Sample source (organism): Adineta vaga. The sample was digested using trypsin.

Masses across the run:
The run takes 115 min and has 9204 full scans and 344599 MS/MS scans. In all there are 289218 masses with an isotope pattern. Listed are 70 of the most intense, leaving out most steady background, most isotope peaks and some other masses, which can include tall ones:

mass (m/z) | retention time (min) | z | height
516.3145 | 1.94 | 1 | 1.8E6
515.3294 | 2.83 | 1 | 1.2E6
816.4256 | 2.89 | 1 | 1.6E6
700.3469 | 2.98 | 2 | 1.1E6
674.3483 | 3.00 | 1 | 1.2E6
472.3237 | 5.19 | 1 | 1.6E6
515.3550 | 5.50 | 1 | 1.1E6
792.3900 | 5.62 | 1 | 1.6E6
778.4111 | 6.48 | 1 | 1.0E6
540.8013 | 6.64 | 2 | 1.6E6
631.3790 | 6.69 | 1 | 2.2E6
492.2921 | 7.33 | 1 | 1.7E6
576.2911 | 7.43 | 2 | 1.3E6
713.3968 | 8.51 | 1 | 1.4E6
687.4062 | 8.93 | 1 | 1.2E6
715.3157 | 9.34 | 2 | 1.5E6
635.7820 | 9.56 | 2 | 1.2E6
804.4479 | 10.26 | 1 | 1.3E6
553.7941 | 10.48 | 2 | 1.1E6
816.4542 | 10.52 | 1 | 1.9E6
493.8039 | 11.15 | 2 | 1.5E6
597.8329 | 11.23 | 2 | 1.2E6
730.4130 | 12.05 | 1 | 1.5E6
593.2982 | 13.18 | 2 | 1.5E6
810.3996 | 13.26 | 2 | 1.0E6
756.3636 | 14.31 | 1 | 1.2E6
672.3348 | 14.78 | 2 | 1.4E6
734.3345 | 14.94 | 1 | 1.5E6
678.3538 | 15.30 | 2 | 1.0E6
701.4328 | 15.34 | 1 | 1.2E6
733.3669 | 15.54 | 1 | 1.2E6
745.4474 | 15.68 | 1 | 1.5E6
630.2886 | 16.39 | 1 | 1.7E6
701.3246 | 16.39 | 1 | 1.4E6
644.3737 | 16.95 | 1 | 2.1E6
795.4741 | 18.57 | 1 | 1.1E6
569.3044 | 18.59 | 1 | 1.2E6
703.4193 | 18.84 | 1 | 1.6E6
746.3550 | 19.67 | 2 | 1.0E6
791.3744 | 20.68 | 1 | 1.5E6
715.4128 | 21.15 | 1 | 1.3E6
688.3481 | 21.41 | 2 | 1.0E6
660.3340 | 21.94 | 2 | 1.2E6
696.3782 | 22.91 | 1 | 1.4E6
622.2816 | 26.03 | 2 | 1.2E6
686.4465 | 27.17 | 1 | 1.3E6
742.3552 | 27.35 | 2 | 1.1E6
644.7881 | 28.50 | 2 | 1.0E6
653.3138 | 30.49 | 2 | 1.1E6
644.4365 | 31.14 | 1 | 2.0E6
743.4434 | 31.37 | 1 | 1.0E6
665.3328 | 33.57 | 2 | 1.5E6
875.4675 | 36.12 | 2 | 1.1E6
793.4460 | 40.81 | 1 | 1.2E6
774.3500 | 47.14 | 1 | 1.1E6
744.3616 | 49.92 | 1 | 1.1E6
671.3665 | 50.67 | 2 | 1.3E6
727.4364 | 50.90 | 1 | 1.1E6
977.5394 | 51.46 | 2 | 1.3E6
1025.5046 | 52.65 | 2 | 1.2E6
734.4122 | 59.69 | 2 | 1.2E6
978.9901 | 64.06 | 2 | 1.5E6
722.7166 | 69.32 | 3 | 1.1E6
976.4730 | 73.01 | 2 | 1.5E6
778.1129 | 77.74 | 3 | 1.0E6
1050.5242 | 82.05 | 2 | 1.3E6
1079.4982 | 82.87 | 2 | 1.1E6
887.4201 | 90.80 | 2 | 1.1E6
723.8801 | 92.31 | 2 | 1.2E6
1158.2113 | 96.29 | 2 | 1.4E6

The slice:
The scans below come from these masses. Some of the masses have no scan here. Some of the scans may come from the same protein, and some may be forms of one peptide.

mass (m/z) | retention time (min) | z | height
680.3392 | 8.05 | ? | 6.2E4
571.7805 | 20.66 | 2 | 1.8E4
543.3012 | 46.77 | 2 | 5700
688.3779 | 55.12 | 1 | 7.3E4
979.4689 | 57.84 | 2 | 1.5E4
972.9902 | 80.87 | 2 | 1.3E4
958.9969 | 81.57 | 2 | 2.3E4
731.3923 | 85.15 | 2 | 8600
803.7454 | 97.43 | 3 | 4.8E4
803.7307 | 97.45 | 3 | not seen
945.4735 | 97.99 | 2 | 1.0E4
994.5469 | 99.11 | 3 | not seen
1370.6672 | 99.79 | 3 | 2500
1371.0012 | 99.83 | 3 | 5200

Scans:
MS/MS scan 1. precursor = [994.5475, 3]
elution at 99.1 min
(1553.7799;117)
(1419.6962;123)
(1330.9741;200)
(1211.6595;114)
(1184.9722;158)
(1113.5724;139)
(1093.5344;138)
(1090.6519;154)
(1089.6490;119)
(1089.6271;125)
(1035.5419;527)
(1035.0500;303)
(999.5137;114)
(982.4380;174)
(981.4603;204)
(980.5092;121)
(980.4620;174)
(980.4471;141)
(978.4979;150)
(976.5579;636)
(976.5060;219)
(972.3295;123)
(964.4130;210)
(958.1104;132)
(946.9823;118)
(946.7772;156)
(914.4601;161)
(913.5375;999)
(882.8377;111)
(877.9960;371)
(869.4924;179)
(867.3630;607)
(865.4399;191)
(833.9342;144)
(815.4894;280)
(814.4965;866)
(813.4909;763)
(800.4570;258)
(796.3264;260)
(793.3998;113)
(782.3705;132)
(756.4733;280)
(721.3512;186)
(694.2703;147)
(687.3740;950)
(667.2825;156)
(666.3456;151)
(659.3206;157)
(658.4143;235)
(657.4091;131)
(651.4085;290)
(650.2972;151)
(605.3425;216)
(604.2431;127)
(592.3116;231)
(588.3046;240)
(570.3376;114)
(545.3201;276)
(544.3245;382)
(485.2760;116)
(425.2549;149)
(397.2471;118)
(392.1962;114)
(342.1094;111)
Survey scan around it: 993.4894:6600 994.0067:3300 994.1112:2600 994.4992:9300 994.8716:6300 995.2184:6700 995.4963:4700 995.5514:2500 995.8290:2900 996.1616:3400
Interpreted peaks:
- 544.3245: y4
- 657.4091: y5 +L
- 756.4733: y6 +V
- 813.4909: y7 +G
- 976.5579: y8 +Y
- 1089.6490: y9 +L
- 545.3201: y9(2+)
- 877.9960: y16(2+)
- 1035.0500: y19(2+) +PGC[+57.0215]
- 651.4085: b6
- 913.5375: b8 +YV
- 869.4924: y16-17(2+)
- 588.3046: int. PVDIY
- 687.3740: int. PVDIYV
- 1090.6519: y9+i
Proposed peptide: IIPVDIYVPGC[+57.0215]PPSAEALLYGVLQLQR (prob. 90%)
From: NADH:ubiquinone oxidoreductase-like 20kDa subunit domain-containing protein (EDS130_LOCUS11048, A0A814DIU9, Adineta ricciae)

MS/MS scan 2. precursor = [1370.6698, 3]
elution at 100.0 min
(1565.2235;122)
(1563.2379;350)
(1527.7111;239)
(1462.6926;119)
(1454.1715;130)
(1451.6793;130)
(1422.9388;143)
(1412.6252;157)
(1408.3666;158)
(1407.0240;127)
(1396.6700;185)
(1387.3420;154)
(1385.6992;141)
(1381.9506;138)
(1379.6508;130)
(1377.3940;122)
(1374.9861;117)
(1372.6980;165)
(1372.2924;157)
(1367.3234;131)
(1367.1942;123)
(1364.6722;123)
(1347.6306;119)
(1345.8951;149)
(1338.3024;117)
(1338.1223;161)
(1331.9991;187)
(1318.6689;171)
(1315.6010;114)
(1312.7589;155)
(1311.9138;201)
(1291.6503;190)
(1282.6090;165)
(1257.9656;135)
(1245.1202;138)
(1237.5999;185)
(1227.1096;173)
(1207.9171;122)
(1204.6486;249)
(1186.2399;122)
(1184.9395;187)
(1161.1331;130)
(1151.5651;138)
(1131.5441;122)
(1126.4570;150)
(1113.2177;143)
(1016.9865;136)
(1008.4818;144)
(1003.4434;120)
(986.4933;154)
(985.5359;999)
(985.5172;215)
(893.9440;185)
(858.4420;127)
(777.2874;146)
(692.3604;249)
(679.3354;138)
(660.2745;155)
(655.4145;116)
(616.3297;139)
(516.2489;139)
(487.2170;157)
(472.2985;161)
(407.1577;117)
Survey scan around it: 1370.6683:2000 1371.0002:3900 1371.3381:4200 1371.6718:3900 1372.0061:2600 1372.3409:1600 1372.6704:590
Interpreted peaks:
- 692.3604: y6
- 985.5359: y9 +PPV
- 1318.6689: y12 +DFA
- 407.1577: b3 +NYE
- 858.4420: b15(2+)
- 1282.6090: b22(2+)
- 1396.6700: b24(2+) +EV
- 1454.1715: b25(2+) +D
- 1527.7111: b26(2+) +F
- 1563.2379: b27(2+) +A
- 1003.4434: b8-18
- 1338.1223: b23-18(2+)
- 1364.6722: parent-18(3+)
- 516.2489: int. IIEC[+57.0215]
Proposed peptide: NYELC[+57.0215]VLELKPADAVSIIEC[+57.0215]DMEVDFAPPVGYVEPK (prob. 60%)
From: Ubiquitin fusion degradaton protein (EDS130_LOCUS24211, A0A813YZ84, Adineta ricciae), if the peptide is right

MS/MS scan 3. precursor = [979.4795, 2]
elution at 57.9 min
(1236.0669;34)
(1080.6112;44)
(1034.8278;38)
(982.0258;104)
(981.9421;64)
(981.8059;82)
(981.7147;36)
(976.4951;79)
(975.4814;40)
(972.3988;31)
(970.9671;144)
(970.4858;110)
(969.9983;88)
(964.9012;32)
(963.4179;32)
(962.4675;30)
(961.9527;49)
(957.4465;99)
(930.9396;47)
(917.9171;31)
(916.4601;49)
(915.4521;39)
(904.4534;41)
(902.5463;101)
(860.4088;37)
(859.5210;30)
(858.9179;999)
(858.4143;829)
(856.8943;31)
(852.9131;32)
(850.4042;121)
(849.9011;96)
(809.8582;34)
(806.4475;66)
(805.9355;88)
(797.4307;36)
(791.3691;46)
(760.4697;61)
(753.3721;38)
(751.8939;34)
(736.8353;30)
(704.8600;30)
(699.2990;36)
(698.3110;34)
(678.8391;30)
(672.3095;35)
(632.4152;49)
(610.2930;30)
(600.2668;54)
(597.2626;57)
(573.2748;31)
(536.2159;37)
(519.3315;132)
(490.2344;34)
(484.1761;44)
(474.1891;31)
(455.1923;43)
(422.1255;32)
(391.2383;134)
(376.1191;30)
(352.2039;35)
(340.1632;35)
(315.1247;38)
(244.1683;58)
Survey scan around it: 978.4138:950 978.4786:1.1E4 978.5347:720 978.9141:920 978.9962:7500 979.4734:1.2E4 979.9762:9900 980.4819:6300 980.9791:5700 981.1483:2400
Interpreted peaks:
- 244.1683: y2 +PK
- 391.2383: y3 +F
- 519.3315: y4 +K
- 632.4152: y5 +L
- 760.4697: y6 +Q
- 902.5463: y8 +AA
- 858.4143: y15(2+)
- 849.9011: y15-17(2+)
- 970.4858: parent-18(2+)
- 970.9671: parent-17(2+)
- 340.1632: int. PNQ
- 455.1923: int. PNQD
- 850.4042: y15-17(2+)+i
- 858.9179: y15(2+)+i
Proposed peptide: [+42.0106]-SIPNQDDEDAAQLKFPK (prob. 85%)
From: RNA polymerase Rpb4/RPC9 core domain-containing protein (BJG266_LOCUS4301, A0A819G8S7, Adineta steineri)

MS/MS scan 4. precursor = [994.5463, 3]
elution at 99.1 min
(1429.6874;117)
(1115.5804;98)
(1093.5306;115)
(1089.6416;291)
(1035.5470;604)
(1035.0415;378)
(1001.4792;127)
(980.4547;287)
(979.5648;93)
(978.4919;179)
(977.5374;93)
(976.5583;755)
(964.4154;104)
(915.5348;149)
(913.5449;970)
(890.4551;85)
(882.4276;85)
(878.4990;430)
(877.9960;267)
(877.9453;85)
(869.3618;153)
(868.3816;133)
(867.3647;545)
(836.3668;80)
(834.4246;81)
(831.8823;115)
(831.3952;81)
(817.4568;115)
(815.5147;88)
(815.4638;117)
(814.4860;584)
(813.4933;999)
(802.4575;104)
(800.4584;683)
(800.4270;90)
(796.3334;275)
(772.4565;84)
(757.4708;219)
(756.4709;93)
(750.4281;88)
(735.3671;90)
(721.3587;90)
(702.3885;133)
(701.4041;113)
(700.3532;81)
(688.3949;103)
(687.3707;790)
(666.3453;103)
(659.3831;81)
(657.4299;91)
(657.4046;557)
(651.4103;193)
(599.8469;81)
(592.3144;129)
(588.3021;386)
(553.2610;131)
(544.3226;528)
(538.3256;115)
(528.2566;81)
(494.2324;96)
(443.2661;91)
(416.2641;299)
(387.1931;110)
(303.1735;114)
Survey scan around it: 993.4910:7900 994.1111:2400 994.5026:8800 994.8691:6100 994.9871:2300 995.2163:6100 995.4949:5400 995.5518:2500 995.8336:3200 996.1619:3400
Same precursor as scan 1 and at about the same time. Shared peaks include scan 1's y4, y5, y6, y7, y8, y9, y16(2+) and y19(2+).
Interpreted peaks:
- 303.1735: y2 +QR
- 416.2641: y3 +L
- 544.3226: y4 +Q
- 657.4046: y5 +L
- 756.4709: y6 +V
- 813.4933: y7 +G
- 976.5583: y8 +Y
- 1089.6416: y9 +L
- 877.9960: y16(2+)
- 1035.0415: y19(2+) +PGC[+57.0215]
- 538.3256: b5
- 651.4103: b6 +I
- 814.4860: b7 +Y
- 913.5449: b8 +V
- 553.2610: int. PPSAEA
- 588.3021: int. PVDIY
- 687.3707: int. PVDIYV
- 878.4990: y16(2+)+i
- 1035.5470: y19(2+)+i
Proposed peptide: IIPVDIYVPGC[+57.0215]PPSAEALLYGVLQLQR (prob. 99%)
From: NADH:ubiquinone oxidoreductase-like 20kDa subunit domain-containing protein (EDS130_LOCUS11048, A0A814DIU9, Adineta ricciae)

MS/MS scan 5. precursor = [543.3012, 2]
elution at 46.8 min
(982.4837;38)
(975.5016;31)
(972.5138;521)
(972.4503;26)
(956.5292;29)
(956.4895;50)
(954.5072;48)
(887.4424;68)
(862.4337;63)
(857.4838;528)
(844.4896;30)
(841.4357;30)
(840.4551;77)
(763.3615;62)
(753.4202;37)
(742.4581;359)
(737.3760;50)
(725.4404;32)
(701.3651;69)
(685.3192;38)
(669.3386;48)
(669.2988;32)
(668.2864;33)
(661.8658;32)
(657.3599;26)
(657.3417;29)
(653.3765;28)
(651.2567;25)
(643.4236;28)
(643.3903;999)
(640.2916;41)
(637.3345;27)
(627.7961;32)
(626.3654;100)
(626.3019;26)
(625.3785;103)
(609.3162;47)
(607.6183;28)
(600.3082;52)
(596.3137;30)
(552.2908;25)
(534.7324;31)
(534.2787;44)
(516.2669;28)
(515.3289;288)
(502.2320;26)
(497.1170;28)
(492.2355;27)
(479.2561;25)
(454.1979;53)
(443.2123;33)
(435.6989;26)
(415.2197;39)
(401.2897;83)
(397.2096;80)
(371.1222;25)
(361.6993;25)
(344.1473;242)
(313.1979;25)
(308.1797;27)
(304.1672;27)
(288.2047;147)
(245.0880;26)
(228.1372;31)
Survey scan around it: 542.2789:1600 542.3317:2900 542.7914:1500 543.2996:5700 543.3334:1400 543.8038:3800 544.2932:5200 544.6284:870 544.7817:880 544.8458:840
Interpreted peaks:
- 288.2047: y2 +IR
- 401.2897: y3 +L
- 515.3289: y4 +N
- 643.3903: y5 +Q
- 742.4581: y6 +V
- 857.4838: y7 +D
- 972.5138: y8 +D
- 344.1473: b3 +LDD
- 443.2123: b4 +V
- 685.3192: b6 +QN
- 626.3654: y5-17
- 725.4404: y6-17
- 840.4551: y7-17
- 954.5072: y8-18
- 668.2864: b6-17
- 415.2197: a4
- 228.1372: int. VQ
Proposed peptide: LDDVQNLIR (prob. 99%)
From: NADH:ubiquinone oxidoreductase-like 20kDa subunit domain-containing protein (EDS130_LOCUS11048, A0A814DIU9, Adineta ricciae)

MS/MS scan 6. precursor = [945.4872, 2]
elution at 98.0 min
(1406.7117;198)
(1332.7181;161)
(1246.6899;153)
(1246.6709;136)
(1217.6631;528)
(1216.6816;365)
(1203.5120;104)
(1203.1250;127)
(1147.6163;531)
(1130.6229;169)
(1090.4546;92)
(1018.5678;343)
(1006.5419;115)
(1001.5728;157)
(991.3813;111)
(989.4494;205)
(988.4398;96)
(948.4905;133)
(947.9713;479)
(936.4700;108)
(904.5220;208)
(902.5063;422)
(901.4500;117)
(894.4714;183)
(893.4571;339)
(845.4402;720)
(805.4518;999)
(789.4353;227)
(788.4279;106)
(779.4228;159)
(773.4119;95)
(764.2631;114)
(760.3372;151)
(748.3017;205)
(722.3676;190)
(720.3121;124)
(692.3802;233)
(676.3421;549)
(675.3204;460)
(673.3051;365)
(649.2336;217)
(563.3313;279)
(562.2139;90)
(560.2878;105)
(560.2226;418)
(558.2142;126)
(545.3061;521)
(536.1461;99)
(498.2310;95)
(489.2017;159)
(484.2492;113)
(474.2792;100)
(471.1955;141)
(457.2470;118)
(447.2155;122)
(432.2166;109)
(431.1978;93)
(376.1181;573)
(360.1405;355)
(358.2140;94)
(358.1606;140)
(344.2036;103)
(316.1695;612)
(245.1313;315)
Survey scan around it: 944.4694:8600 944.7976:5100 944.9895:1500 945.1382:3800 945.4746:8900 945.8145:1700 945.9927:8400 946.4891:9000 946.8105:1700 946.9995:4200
Interpreted peaks:
- 432.2166: y3 +EQR
- 545.3061: y4 +L
- 676.3421: y5 +M
- 789.4353: y6 +L
- 902.5063: y7 +L
- 1001.5728: y8 +V
- 1130.6229: y9 +E
- 1217.6631: y10 +S
- 845.4402: y14(2+)
- 560.2226: b5
- 673.3051: b6 +I
- 760.3372: b7 +S
- 988.4398: b9 +EV
- 901.4500: y15-17(2+)
- 936.4700: parent-18(2+)
- 358.2140: int. LLM
- 360.1405: int. PMM
Proposed peptide: AEPMMISEVLLMLEQR (prob. 99%)
From: RNA polymerase Rpb4/RPC9 core domain-containing protein (BJG266_LOCUS4301, A0A819G8S7, Adineta steineri)
Probable co-eluting peptide: LMAIMDPLLNTGFLWR (2+), giving b2 245.1313, b3 316.1695, y3 474.2792, b6 675.3204, y6 779.4228, y7 893.4571, y8 1006.5419, y10 1216.6816

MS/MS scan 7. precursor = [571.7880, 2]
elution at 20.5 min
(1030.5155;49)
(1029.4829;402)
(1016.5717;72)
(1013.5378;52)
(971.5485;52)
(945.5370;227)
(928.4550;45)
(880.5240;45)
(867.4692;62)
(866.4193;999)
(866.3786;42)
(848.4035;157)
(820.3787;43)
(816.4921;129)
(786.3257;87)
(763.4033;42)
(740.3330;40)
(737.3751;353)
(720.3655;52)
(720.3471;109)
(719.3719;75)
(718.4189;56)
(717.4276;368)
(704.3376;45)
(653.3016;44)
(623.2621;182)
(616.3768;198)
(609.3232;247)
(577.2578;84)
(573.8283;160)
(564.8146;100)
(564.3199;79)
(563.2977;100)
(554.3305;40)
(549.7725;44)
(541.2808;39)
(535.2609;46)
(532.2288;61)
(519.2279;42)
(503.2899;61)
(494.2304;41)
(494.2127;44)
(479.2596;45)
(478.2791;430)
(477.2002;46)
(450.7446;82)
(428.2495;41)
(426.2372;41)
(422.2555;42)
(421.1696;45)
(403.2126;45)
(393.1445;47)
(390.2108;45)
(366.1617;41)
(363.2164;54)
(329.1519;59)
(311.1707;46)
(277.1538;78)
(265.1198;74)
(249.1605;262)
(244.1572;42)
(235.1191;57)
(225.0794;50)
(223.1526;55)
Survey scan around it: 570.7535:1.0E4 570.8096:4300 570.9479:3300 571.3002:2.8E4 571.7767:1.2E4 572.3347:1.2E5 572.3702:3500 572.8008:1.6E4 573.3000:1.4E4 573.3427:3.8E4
Interpreted peaks:
- 478.2791: y4
- 609.3232: y5 +M
- 737.3751: y6 +Q
- 866.4193: y7 +E
- 1029.4829: y8 +Y
- 277.1538: b2 +LY
- 363.2164: y3-18
- 720.3471: y6-17
- 848.4035: y7-18
- 249.1605: a2
- 235.1191: int. PH
- 366.1617: int. MPH
- 421.1696: int. YEQ
Proposed peptide: LYEQMPHPK (prob. 99%)
From: NADH:ubiquinone oxidoreductase-like 20kDa subunit domain-containing protein (EDS130_LOCUS11048, A0A814DIU9, Adineta ricciae)

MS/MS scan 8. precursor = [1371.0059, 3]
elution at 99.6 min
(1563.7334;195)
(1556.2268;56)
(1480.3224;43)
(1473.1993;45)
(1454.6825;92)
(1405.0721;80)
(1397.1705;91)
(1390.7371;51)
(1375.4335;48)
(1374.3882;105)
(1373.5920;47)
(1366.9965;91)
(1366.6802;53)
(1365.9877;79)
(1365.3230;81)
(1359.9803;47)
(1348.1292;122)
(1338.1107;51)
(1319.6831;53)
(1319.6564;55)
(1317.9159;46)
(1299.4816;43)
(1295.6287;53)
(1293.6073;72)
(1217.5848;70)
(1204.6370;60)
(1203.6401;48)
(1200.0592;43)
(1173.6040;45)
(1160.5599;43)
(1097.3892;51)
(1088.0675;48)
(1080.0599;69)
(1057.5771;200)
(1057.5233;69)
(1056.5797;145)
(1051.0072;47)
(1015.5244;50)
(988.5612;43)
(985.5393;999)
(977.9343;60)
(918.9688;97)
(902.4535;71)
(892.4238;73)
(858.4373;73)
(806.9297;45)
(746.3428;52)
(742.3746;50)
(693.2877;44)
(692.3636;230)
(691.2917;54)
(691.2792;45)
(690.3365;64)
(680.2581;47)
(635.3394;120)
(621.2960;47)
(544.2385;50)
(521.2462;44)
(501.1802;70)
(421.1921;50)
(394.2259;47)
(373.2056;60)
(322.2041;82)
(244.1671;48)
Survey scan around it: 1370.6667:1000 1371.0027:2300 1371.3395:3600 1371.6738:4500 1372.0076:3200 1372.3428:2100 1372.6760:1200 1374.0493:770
Interpreted peaks:
- 244.1671: y2 +PK
- 373.2056: y3 +E
- 635.3394: y5 +YV
- 692.3636: y6 +G
- 985.5393: y9 +PPV
- 1056.5797: y10 +A
- 1203.6401: y11 +F
- 902.4535: b16(2+)
- 1015.5244: b18(2+) +II
- 1080.0599: b19(2+) +E
- 1217.5848: b21(2+) +C[+57.0215]D
- 1397.1705: b24(2+) +MEV
- 1454.6825: b25(2+) +D
- 1563.7334: b27(2+) +FA
- 1365.3230: parent-17(3+)
- 1204.6370: y11+i
Proposed peptide: N[+0.9840]YELC[+57.0215]VLELKPADAVSIIEC[+57.0215]DMEVDFAPPVGYVEPK (prob. 25%); NYELC[+57.0215]VLELKPADAVSIIEC[+57.0215]DMEVDFAPPVGYVEPK isolated at M+1 (prob. 15%)
From: Ubiquitin fusion degradaton protein (EDS130_LOCUS24211, A0A813YZ84, Adineta ricciae), if the peptide is right

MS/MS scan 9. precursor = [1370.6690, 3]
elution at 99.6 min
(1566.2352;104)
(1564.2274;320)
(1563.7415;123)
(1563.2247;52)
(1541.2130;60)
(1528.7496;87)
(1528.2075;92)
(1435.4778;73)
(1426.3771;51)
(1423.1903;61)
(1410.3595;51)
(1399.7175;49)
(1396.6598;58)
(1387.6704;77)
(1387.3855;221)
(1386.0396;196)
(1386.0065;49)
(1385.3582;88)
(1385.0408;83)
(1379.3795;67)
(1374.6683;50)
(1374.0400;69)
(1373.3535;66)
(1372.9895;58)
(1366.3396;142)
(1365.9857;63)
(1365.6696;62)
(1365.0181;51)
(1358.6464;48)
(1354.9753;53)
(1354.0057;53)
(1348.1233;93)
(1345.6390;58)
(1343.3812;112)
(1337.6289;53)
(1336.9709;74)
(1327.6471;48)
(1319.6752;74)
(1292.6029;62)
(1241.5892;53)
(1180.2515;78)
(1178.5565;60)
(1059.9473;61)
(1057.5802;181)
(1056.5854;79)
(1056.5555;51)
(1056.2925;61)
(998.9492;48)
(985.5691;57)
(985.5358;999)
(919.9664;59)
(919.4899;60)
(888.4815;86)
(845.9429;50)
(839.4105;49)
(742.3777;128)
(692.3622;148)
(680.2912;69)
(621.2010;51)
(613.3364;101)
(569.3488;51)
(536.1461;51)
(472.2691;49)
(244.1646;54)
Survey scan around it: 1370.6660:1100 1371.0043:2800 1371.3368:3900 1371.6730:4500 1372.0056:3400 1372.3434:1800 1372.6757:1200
Interpreted peaks:
- 244.1646: y2 +PK
- 692.3622: y6
- 888.4815: y8 +PV
- 985.5358: y9 +P
- 839.4105: y15(2+)
- 1396.6598: b24(2+)
- 1563.2247: b27(2+) +DFA
- 1399.7175: y13-18
- 536.1461: int. EC[+57.0215]DM
- 613.3364: int. PPVGYV
Proposed peptide: NYELC[+57.0215]VLELKPADAVSIIEC[+57.0215]DMEVDFAPPVGYVEPK (prob. 60%)
From: Ubiquitin fusion degradaton protein (EDS130_LOCUS24211, A0A813YZ84, Adineta ricciae), if the peptide is right

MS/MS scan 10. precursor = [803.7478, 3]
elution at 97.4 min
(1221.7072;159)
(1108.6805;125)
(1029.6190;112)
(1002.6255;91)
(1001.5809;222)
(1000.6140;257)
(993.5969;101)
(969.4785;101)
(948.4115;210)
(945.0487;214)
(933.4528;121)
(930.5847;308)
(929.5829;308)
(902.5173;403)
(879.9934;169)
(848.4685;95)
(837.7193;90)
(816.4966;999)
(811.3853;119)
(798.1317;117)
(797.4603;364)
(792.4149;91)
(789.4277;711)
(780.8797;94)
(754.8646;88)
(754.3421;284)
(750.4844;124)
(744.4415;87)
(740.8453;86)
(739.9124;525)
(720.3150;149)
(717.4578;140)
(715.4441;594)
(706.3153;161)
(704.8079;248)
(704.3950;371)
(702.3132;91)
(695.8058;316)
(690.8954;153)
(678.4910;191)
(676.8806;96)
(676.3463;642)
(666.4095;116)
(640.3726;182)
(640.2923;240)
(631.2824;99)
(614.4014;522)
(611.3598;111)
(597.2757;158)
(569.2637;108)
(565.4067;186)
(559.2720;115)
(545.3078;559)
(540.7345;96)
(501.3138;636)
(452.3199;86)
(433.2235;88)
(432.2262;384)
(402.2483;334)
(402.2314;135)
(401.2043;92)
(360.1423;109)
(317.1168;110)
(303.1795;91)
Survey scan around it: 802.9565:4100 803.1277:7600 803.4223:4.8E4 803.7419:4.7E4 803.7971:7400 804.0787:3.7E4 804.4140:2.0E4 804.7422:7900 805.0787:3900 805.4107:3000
Relative to scan 6, the neutral mass is about 519.26 Da heavier. Shared peaks include scan 6's y3, y4, y5, y6, y7 and y8.
Interpreted peaks:
- 303.1795: y2 +QR
- 432.2262: y3 +E
- 545.3078: y4 +L
- 676.3463: y5 +M
- 789.4277: y6 +L
- 902.5173: y7 +L
- 1001.5809: y8 +V
- 720.3150: b6
- 948.4115: b8 +PM
- 640.2923: b11(2+) +MIS
- 704.8079: b12(2+) +E
- 754.3421: b13(2+) +V
- 702.3132: b6-18
- 631.2824: b11-18(2+)
- 695.8058: b12-18(2+)
- 360.1423: int. PMM
Proposed peptide: EFDKAEPMMISEVLLMLEQR (prob. 90%)
From: RNA polymerase Rpb4/RPC9 core domain-containing protein (BJG266_LOCUS4301, A0A819G8S7, Adineta steineri)
Probable co-eluting peptide: KPLLIIAEDIDGEALTTLVLNR (3+), giving y3 402.2483, y4 501.3138, b5 565.4067, y5 614.4014, b6 678.4910, y6 715.4441, y7 816.4966, y8 929.5829, b9 993.5969, y9 1000.6140, b11 1221.7072

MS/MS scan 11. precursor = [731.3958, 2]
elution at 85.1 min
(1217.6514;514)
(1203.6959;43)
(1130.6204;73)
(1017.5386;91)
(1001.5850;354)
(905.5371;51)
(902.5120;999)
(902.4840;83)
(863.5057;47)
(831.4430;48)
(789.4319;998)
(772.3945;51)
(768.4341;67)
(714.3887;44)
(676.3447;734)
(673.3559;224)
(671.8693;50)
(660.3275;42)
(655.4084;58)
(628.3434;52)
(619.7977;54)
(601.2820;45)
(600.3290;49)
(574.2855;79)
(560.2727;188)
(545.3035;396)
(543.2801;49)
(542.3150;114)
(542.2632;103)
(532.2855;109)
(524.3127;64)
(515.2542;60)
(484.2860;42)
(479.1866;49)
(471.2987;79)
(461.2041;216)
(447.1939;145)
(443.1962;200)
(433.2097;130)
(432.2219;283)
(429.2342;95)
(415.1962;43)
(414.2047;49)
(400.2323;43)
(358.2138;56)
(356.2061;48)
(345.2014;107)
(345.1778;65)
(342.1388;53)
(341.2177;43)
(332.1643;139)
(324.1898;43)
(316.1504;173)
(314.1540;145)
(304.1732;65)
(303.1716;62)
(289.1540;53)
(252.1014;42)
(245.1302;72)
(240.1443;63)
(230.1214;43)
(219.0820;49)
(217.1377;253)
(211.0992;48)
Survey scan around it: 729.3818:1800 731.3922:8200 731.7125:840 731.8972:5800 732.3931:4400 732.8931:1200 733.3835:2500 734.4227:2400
Against scan 6, this peptide measures about 428.18 Da lighter. The peaks in common include scan 6's y3, y4, y5, y6, y7, y8, y9 and y10.
Interpreted peaks:
- 303.1716: y2 +QR
- 432.2219: y3 +E
- 545.3035: y4 +L
- 676.3447: y5 +M
- 789.4319: y6 +L
- 902.5120: y7 +L
- 1001.5850: y8 +V
- 1130.6204: y9 +E
- 1217.6514: y10 +S
- 245.1302: b2 +MI
- 332.1643: b3 +S
- 461.2041: b4 +E
- 560.2727: b5 +V
- 673.3559: b6 +L
- 414.2047: y3-18
- 415.1962: y3-17
- 772.3945: y6-17
- 600.3290: y10-18(2+)
- 314.1540: b3-18
- 443.1962: b4-18
- 542.2632: b5-18
- 768.4341: b7-18
- 217.1377: a2
- 304.1732: a3
- 433.2097: a4
- 316.1504: int. SEV
- 358.2138: int. LLM
- 429.2342: int. ISEV
- 471.2987: int. LLML
Proposed peptide: MISEVLLMLEQR (prob. 99%)
From: RNA polymerase Rpb4/RPC9 core domain-containing protein (BJG266_LOCUS4301, A0A819G8S7, Adineta steineri)

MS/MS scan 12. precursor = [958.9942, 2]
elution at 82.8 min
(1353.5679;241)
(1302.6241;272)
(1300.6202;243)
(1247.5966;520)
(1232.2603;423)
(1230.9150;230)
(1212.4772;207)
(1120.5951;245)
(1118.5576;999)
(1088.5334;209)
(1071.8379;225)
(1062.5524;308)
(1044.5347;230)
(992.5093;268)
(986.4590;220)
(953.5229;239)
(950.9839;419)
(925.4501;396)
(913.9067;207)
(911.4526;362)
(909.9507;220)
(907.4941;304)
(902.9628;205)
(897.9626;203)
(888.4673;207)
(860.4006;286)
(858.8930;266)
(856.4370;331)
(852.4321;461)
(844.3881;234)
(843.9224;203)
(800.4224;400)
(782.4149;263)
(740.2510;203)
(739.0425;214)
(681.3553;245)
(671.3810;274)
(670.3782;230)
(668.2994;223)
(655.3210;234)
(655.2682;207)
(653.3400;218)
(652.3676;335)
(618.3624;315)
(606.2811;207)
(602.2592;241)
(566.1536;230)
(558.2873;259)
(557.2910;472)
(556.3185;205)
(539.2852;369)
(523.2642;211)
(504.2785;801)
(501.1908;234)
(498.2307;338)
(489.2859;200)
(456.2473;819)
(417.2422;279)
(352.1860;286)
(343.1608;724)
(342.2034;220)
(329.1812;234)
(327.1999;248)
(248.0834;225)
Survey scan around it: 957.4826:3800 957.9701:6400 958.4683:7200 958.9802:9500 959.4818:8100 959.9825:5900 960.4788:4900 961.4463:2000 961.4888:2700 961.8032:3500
Interpreted peaks:
- 417.2422: y3 +ELR
- 504.2785: y4 +S
- 1118.5576: y10
- 1247.5966: y11 +E
- 852.4321: y15(2+)
- 343.1608: b3 +NVE
- 456.2473: b4 +L
- 557.2910: b5 +T
- 670.3782: b6 +L
- 856.4370: b8 +EG
- 1300.6202: b12
- 843.9224: y15-17(2+)
- 539.2852: b5-18
- 652.3676: b6-18
- 653.3400: b6-17
- 342.2034: int. VEL
Proposed peptide: NVELTLEGANQMISELR (prob. 75%)

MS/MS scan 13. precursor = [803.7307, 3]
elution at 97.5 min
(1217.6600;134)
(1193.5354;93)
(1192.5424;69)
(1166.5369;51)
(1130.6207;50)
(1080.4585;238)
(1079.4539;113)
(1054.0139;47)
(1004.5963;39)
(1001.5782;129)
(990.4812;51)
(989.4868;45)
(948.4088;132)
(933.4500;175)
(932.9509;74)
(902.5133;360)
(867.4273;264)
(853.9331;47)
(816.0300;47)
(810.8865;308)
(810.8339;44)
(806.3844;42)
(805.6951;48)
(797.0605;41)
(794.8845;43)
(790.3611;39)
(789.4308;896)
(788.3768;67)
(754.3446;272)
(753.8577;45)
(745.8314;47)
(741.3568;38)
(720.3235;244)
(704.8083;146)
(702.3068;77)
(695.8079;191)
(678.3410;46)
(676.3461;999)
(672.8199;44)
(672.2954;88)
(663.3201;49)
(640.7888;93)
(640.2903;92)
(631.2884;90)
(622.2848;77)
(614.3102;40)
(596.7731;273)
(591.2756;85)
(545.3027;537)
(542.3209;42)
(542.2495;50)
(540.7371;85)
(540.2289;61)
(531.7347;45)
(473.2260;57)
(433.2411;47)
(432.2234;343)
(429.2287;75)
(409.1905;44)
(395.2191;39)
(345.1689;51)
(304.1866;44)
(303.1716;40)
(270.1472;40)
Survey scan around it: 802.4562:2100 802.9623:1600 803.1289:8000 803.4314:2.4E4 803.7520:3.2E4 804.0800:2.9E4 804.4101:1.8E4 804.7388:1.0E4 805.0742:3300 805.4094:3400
Same precursor as scan 10 and at about the same time. Recurring here: that scan's b12(2+), b13(2+), y3, y4, y5, y6, y7 and y8.
Interpreted peaks:
- 432.2234: y3 +EQR
- 545.3027: y4 +L
- 676.3461: y5 +M
- 789.4308: y6 +L
- 395.2191: y6(2+)
- 902.5133: y7 +L
- 1001.5782: y8 +V
- 1130.6207: y9 +E
- 1217.6600: y10 +S
- 591.2756: b5
- 720.3235: b6 +E
- 409.1905: b7(2+) +P
- 948.4088: b8 +M
- 1079.4539: b9 +M
- 540.2289: b9(2+)
- 1192.5424: b10 +I
- 596.7731: b10(2+)
- 640.2903: b11(2+) +S
- 704.8083: b12(2+) +E
- 754.3446: b13(2+) +V
- 810.8865: b14(2+) +L
- 867.4273: b15(2+) +L
- 932.9509: b16(2+) +M
- 989.4868: b17(2+) +L
- 1054.0139: b18(2+) +E
- 702.3068: b6-18
- 631.2884: b11-18(2+)
- 695.8079: b12-18(2+)
- 745.8314: b13-17(2+)
- 473.2260: int. PMMI
- 640.7888: b11(2+)+i
- 1193.5354: b10+i
Proposed peptide: EFDKAEPMMISEVLLMLEQR (prob. 99%)
From: RNA polymerase Rpb4/RPC9 core domain-containing protein (BJG266_LOCUS4301, A0A819G8S7, Adineta steineri)

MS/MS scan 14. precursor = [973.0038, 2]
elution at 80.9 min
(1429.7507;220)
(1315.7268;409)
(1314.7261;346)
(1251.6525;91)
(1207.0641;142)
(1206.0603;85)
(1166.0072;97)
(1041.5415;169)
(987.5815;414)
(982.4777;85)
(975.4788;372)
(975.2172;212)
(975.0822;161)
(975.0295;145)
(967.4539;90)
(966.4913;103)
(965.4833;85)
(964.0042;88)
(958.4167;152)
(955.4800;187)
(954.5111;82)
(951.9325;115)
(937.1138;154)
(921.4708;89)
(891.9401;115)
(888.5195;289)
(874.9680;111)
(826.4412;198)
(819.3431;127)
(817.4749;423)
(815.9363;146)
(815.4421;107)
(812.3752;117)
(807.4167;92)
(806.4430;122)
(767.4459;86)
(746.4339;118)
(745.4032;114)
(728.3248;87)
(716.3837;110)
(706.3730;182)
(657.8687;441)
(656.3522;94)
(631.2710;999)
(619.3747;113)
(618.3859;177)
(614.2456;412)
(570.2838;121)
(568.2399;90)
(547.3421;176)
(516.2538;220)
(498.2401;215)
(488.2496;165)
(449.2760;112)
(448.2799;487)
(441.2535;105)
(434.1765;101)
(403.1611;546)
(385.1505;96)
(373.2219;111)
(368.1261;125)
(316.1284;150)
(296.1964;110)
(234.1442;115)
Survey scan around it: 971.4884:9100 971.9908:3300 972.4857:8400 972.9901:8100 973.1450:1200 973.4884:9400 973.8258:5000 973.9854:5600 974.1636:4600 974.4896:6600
Interpreted peaks:
- 234.1442: y2 +SK
- 448.2799: y4 +TI
- 547.3421: y5 +V
- 618.3859: y6 +A
- 746.4339: y7 +Q
- 817.4749: y8 +A
- 888.5195: y9 +A
- 987.5815: y10 +V
- 1314.7261: y13 +PTE
- 657.8687: y13(2+)
- 1429.7507: y14 +D
- 815.4421: y16(2+) +SI
- 316.1284: b2 +WE
- 403.1611: b3 +S
- 516.2538: b4 +I
- 631.2710: b5 +D
- 728.3248: b6 +P
- 958.4167: b8 +TE
- 706.3730: y14-18(2+)
- 806.4430: y16-18(2+)
- 385.1505: b3-18
- 498.2401: b4-18
- 488.2496: a4
- 964.0042: parent-18(2+)
- 815.9363: y16(2+)+i
- 1315.7268: y13+i
Proposed peptide: WESIDPTEVAAQAVTISK (prob. 75%)

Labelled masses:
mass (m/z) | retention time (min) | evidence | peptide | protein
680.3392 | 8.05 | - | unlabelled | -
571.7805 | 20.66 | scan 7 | LYEQMPHPK | NADH:ubiquinone oxidoreductase-like 20kDa subunit domain-containing protein (A0A814DIU9)
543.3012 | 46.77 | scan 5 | LDDVQNLIR | NADH:ubiquinone oxidoreductase-like 20kDa subunit domain-containing protein (A0A814DIU9)
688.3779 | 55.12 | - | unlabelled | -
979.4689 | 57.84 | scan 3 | [+42.0106]-SIPNQDDEDAAQLKFPK | RNA polymerase Rpb4/RPC9 core domain-containing protein (A0A819G8S7)
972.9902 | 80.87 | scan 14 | WESIDPTEVAAQAVTISK (uncertain) | -
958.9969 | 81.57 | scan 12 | NVELTLEGANQMISELR (uncertain) | -
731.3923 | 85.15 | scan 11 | MISEVLLMLEQR | RNA polymerase Rpb4/RPC9 core domain-containing protein (A0A819G8S7)
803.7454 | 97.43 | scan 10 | EFDKAEPMMISEVLLMLEQR | RNA polymerase Rpb4/RPC9 core domain-containing protein (A0A819G8S7)
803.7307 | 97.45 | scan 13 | EFDKAEPMMISEVLLMLEQR | RNA polymerase Rpb4/RPC9 core domain-containing protein (A0A819G8S7)
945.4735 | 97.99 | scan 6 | AEPMMISEVLLMLEQR | RNA polymerase Rpb4/RPC9 core domain-containing protein (A0A819G8S7)
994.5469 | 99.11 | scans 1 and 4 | IIPVDIYVPGC[+57.0215]PPSAEALLYGVLQLQR | NADH:ubiquinone oxidoreductase-like 20kDa subunit domain-containing protein (A0A814DIU9)
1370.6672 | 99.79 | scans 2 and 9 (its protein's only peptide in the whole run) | NYELC[+57.0215]VLELKPADAVSIIEC[+57.0215]DMEVDFAPPVGYVEPK (uncertain) | Ubiquitin fusion degradaton protein (A0A813YZ84), if the peptide is right (rests on one peptide)
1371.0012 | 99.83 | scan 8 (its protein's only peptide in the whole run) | N[+0.9840]YELC[+57.0215]VLELKPADAVSIIEC[+57.0215]DMEVDFAPPVGYVEPK (only a guess) | Ubiquitin fusion degradaton protein (A0A813YZ84), if the peptide is right (rests on one peptide)

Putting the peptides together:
- Scans 1, 4, 5 and 7: 3 peptides of NADH:ubiquinone oxidoreductase-like 20kDa subunit domain-containing protein (EDS130_LOCUS11048, A0A814DIU9, Adineta ricciae). These scans cover residues 79-87, 149-157 and 185-211 of its 225 residues.
- Scans 3, 6, 10, 11 and 13: 4 peptides of RNA polymerase Rpb4/RPC9 core domain-containing protein (BJG266_LOCUS4301, A0A819G8S7, Adineta steineri). These scans cover residues 2-38 of its 159 residues.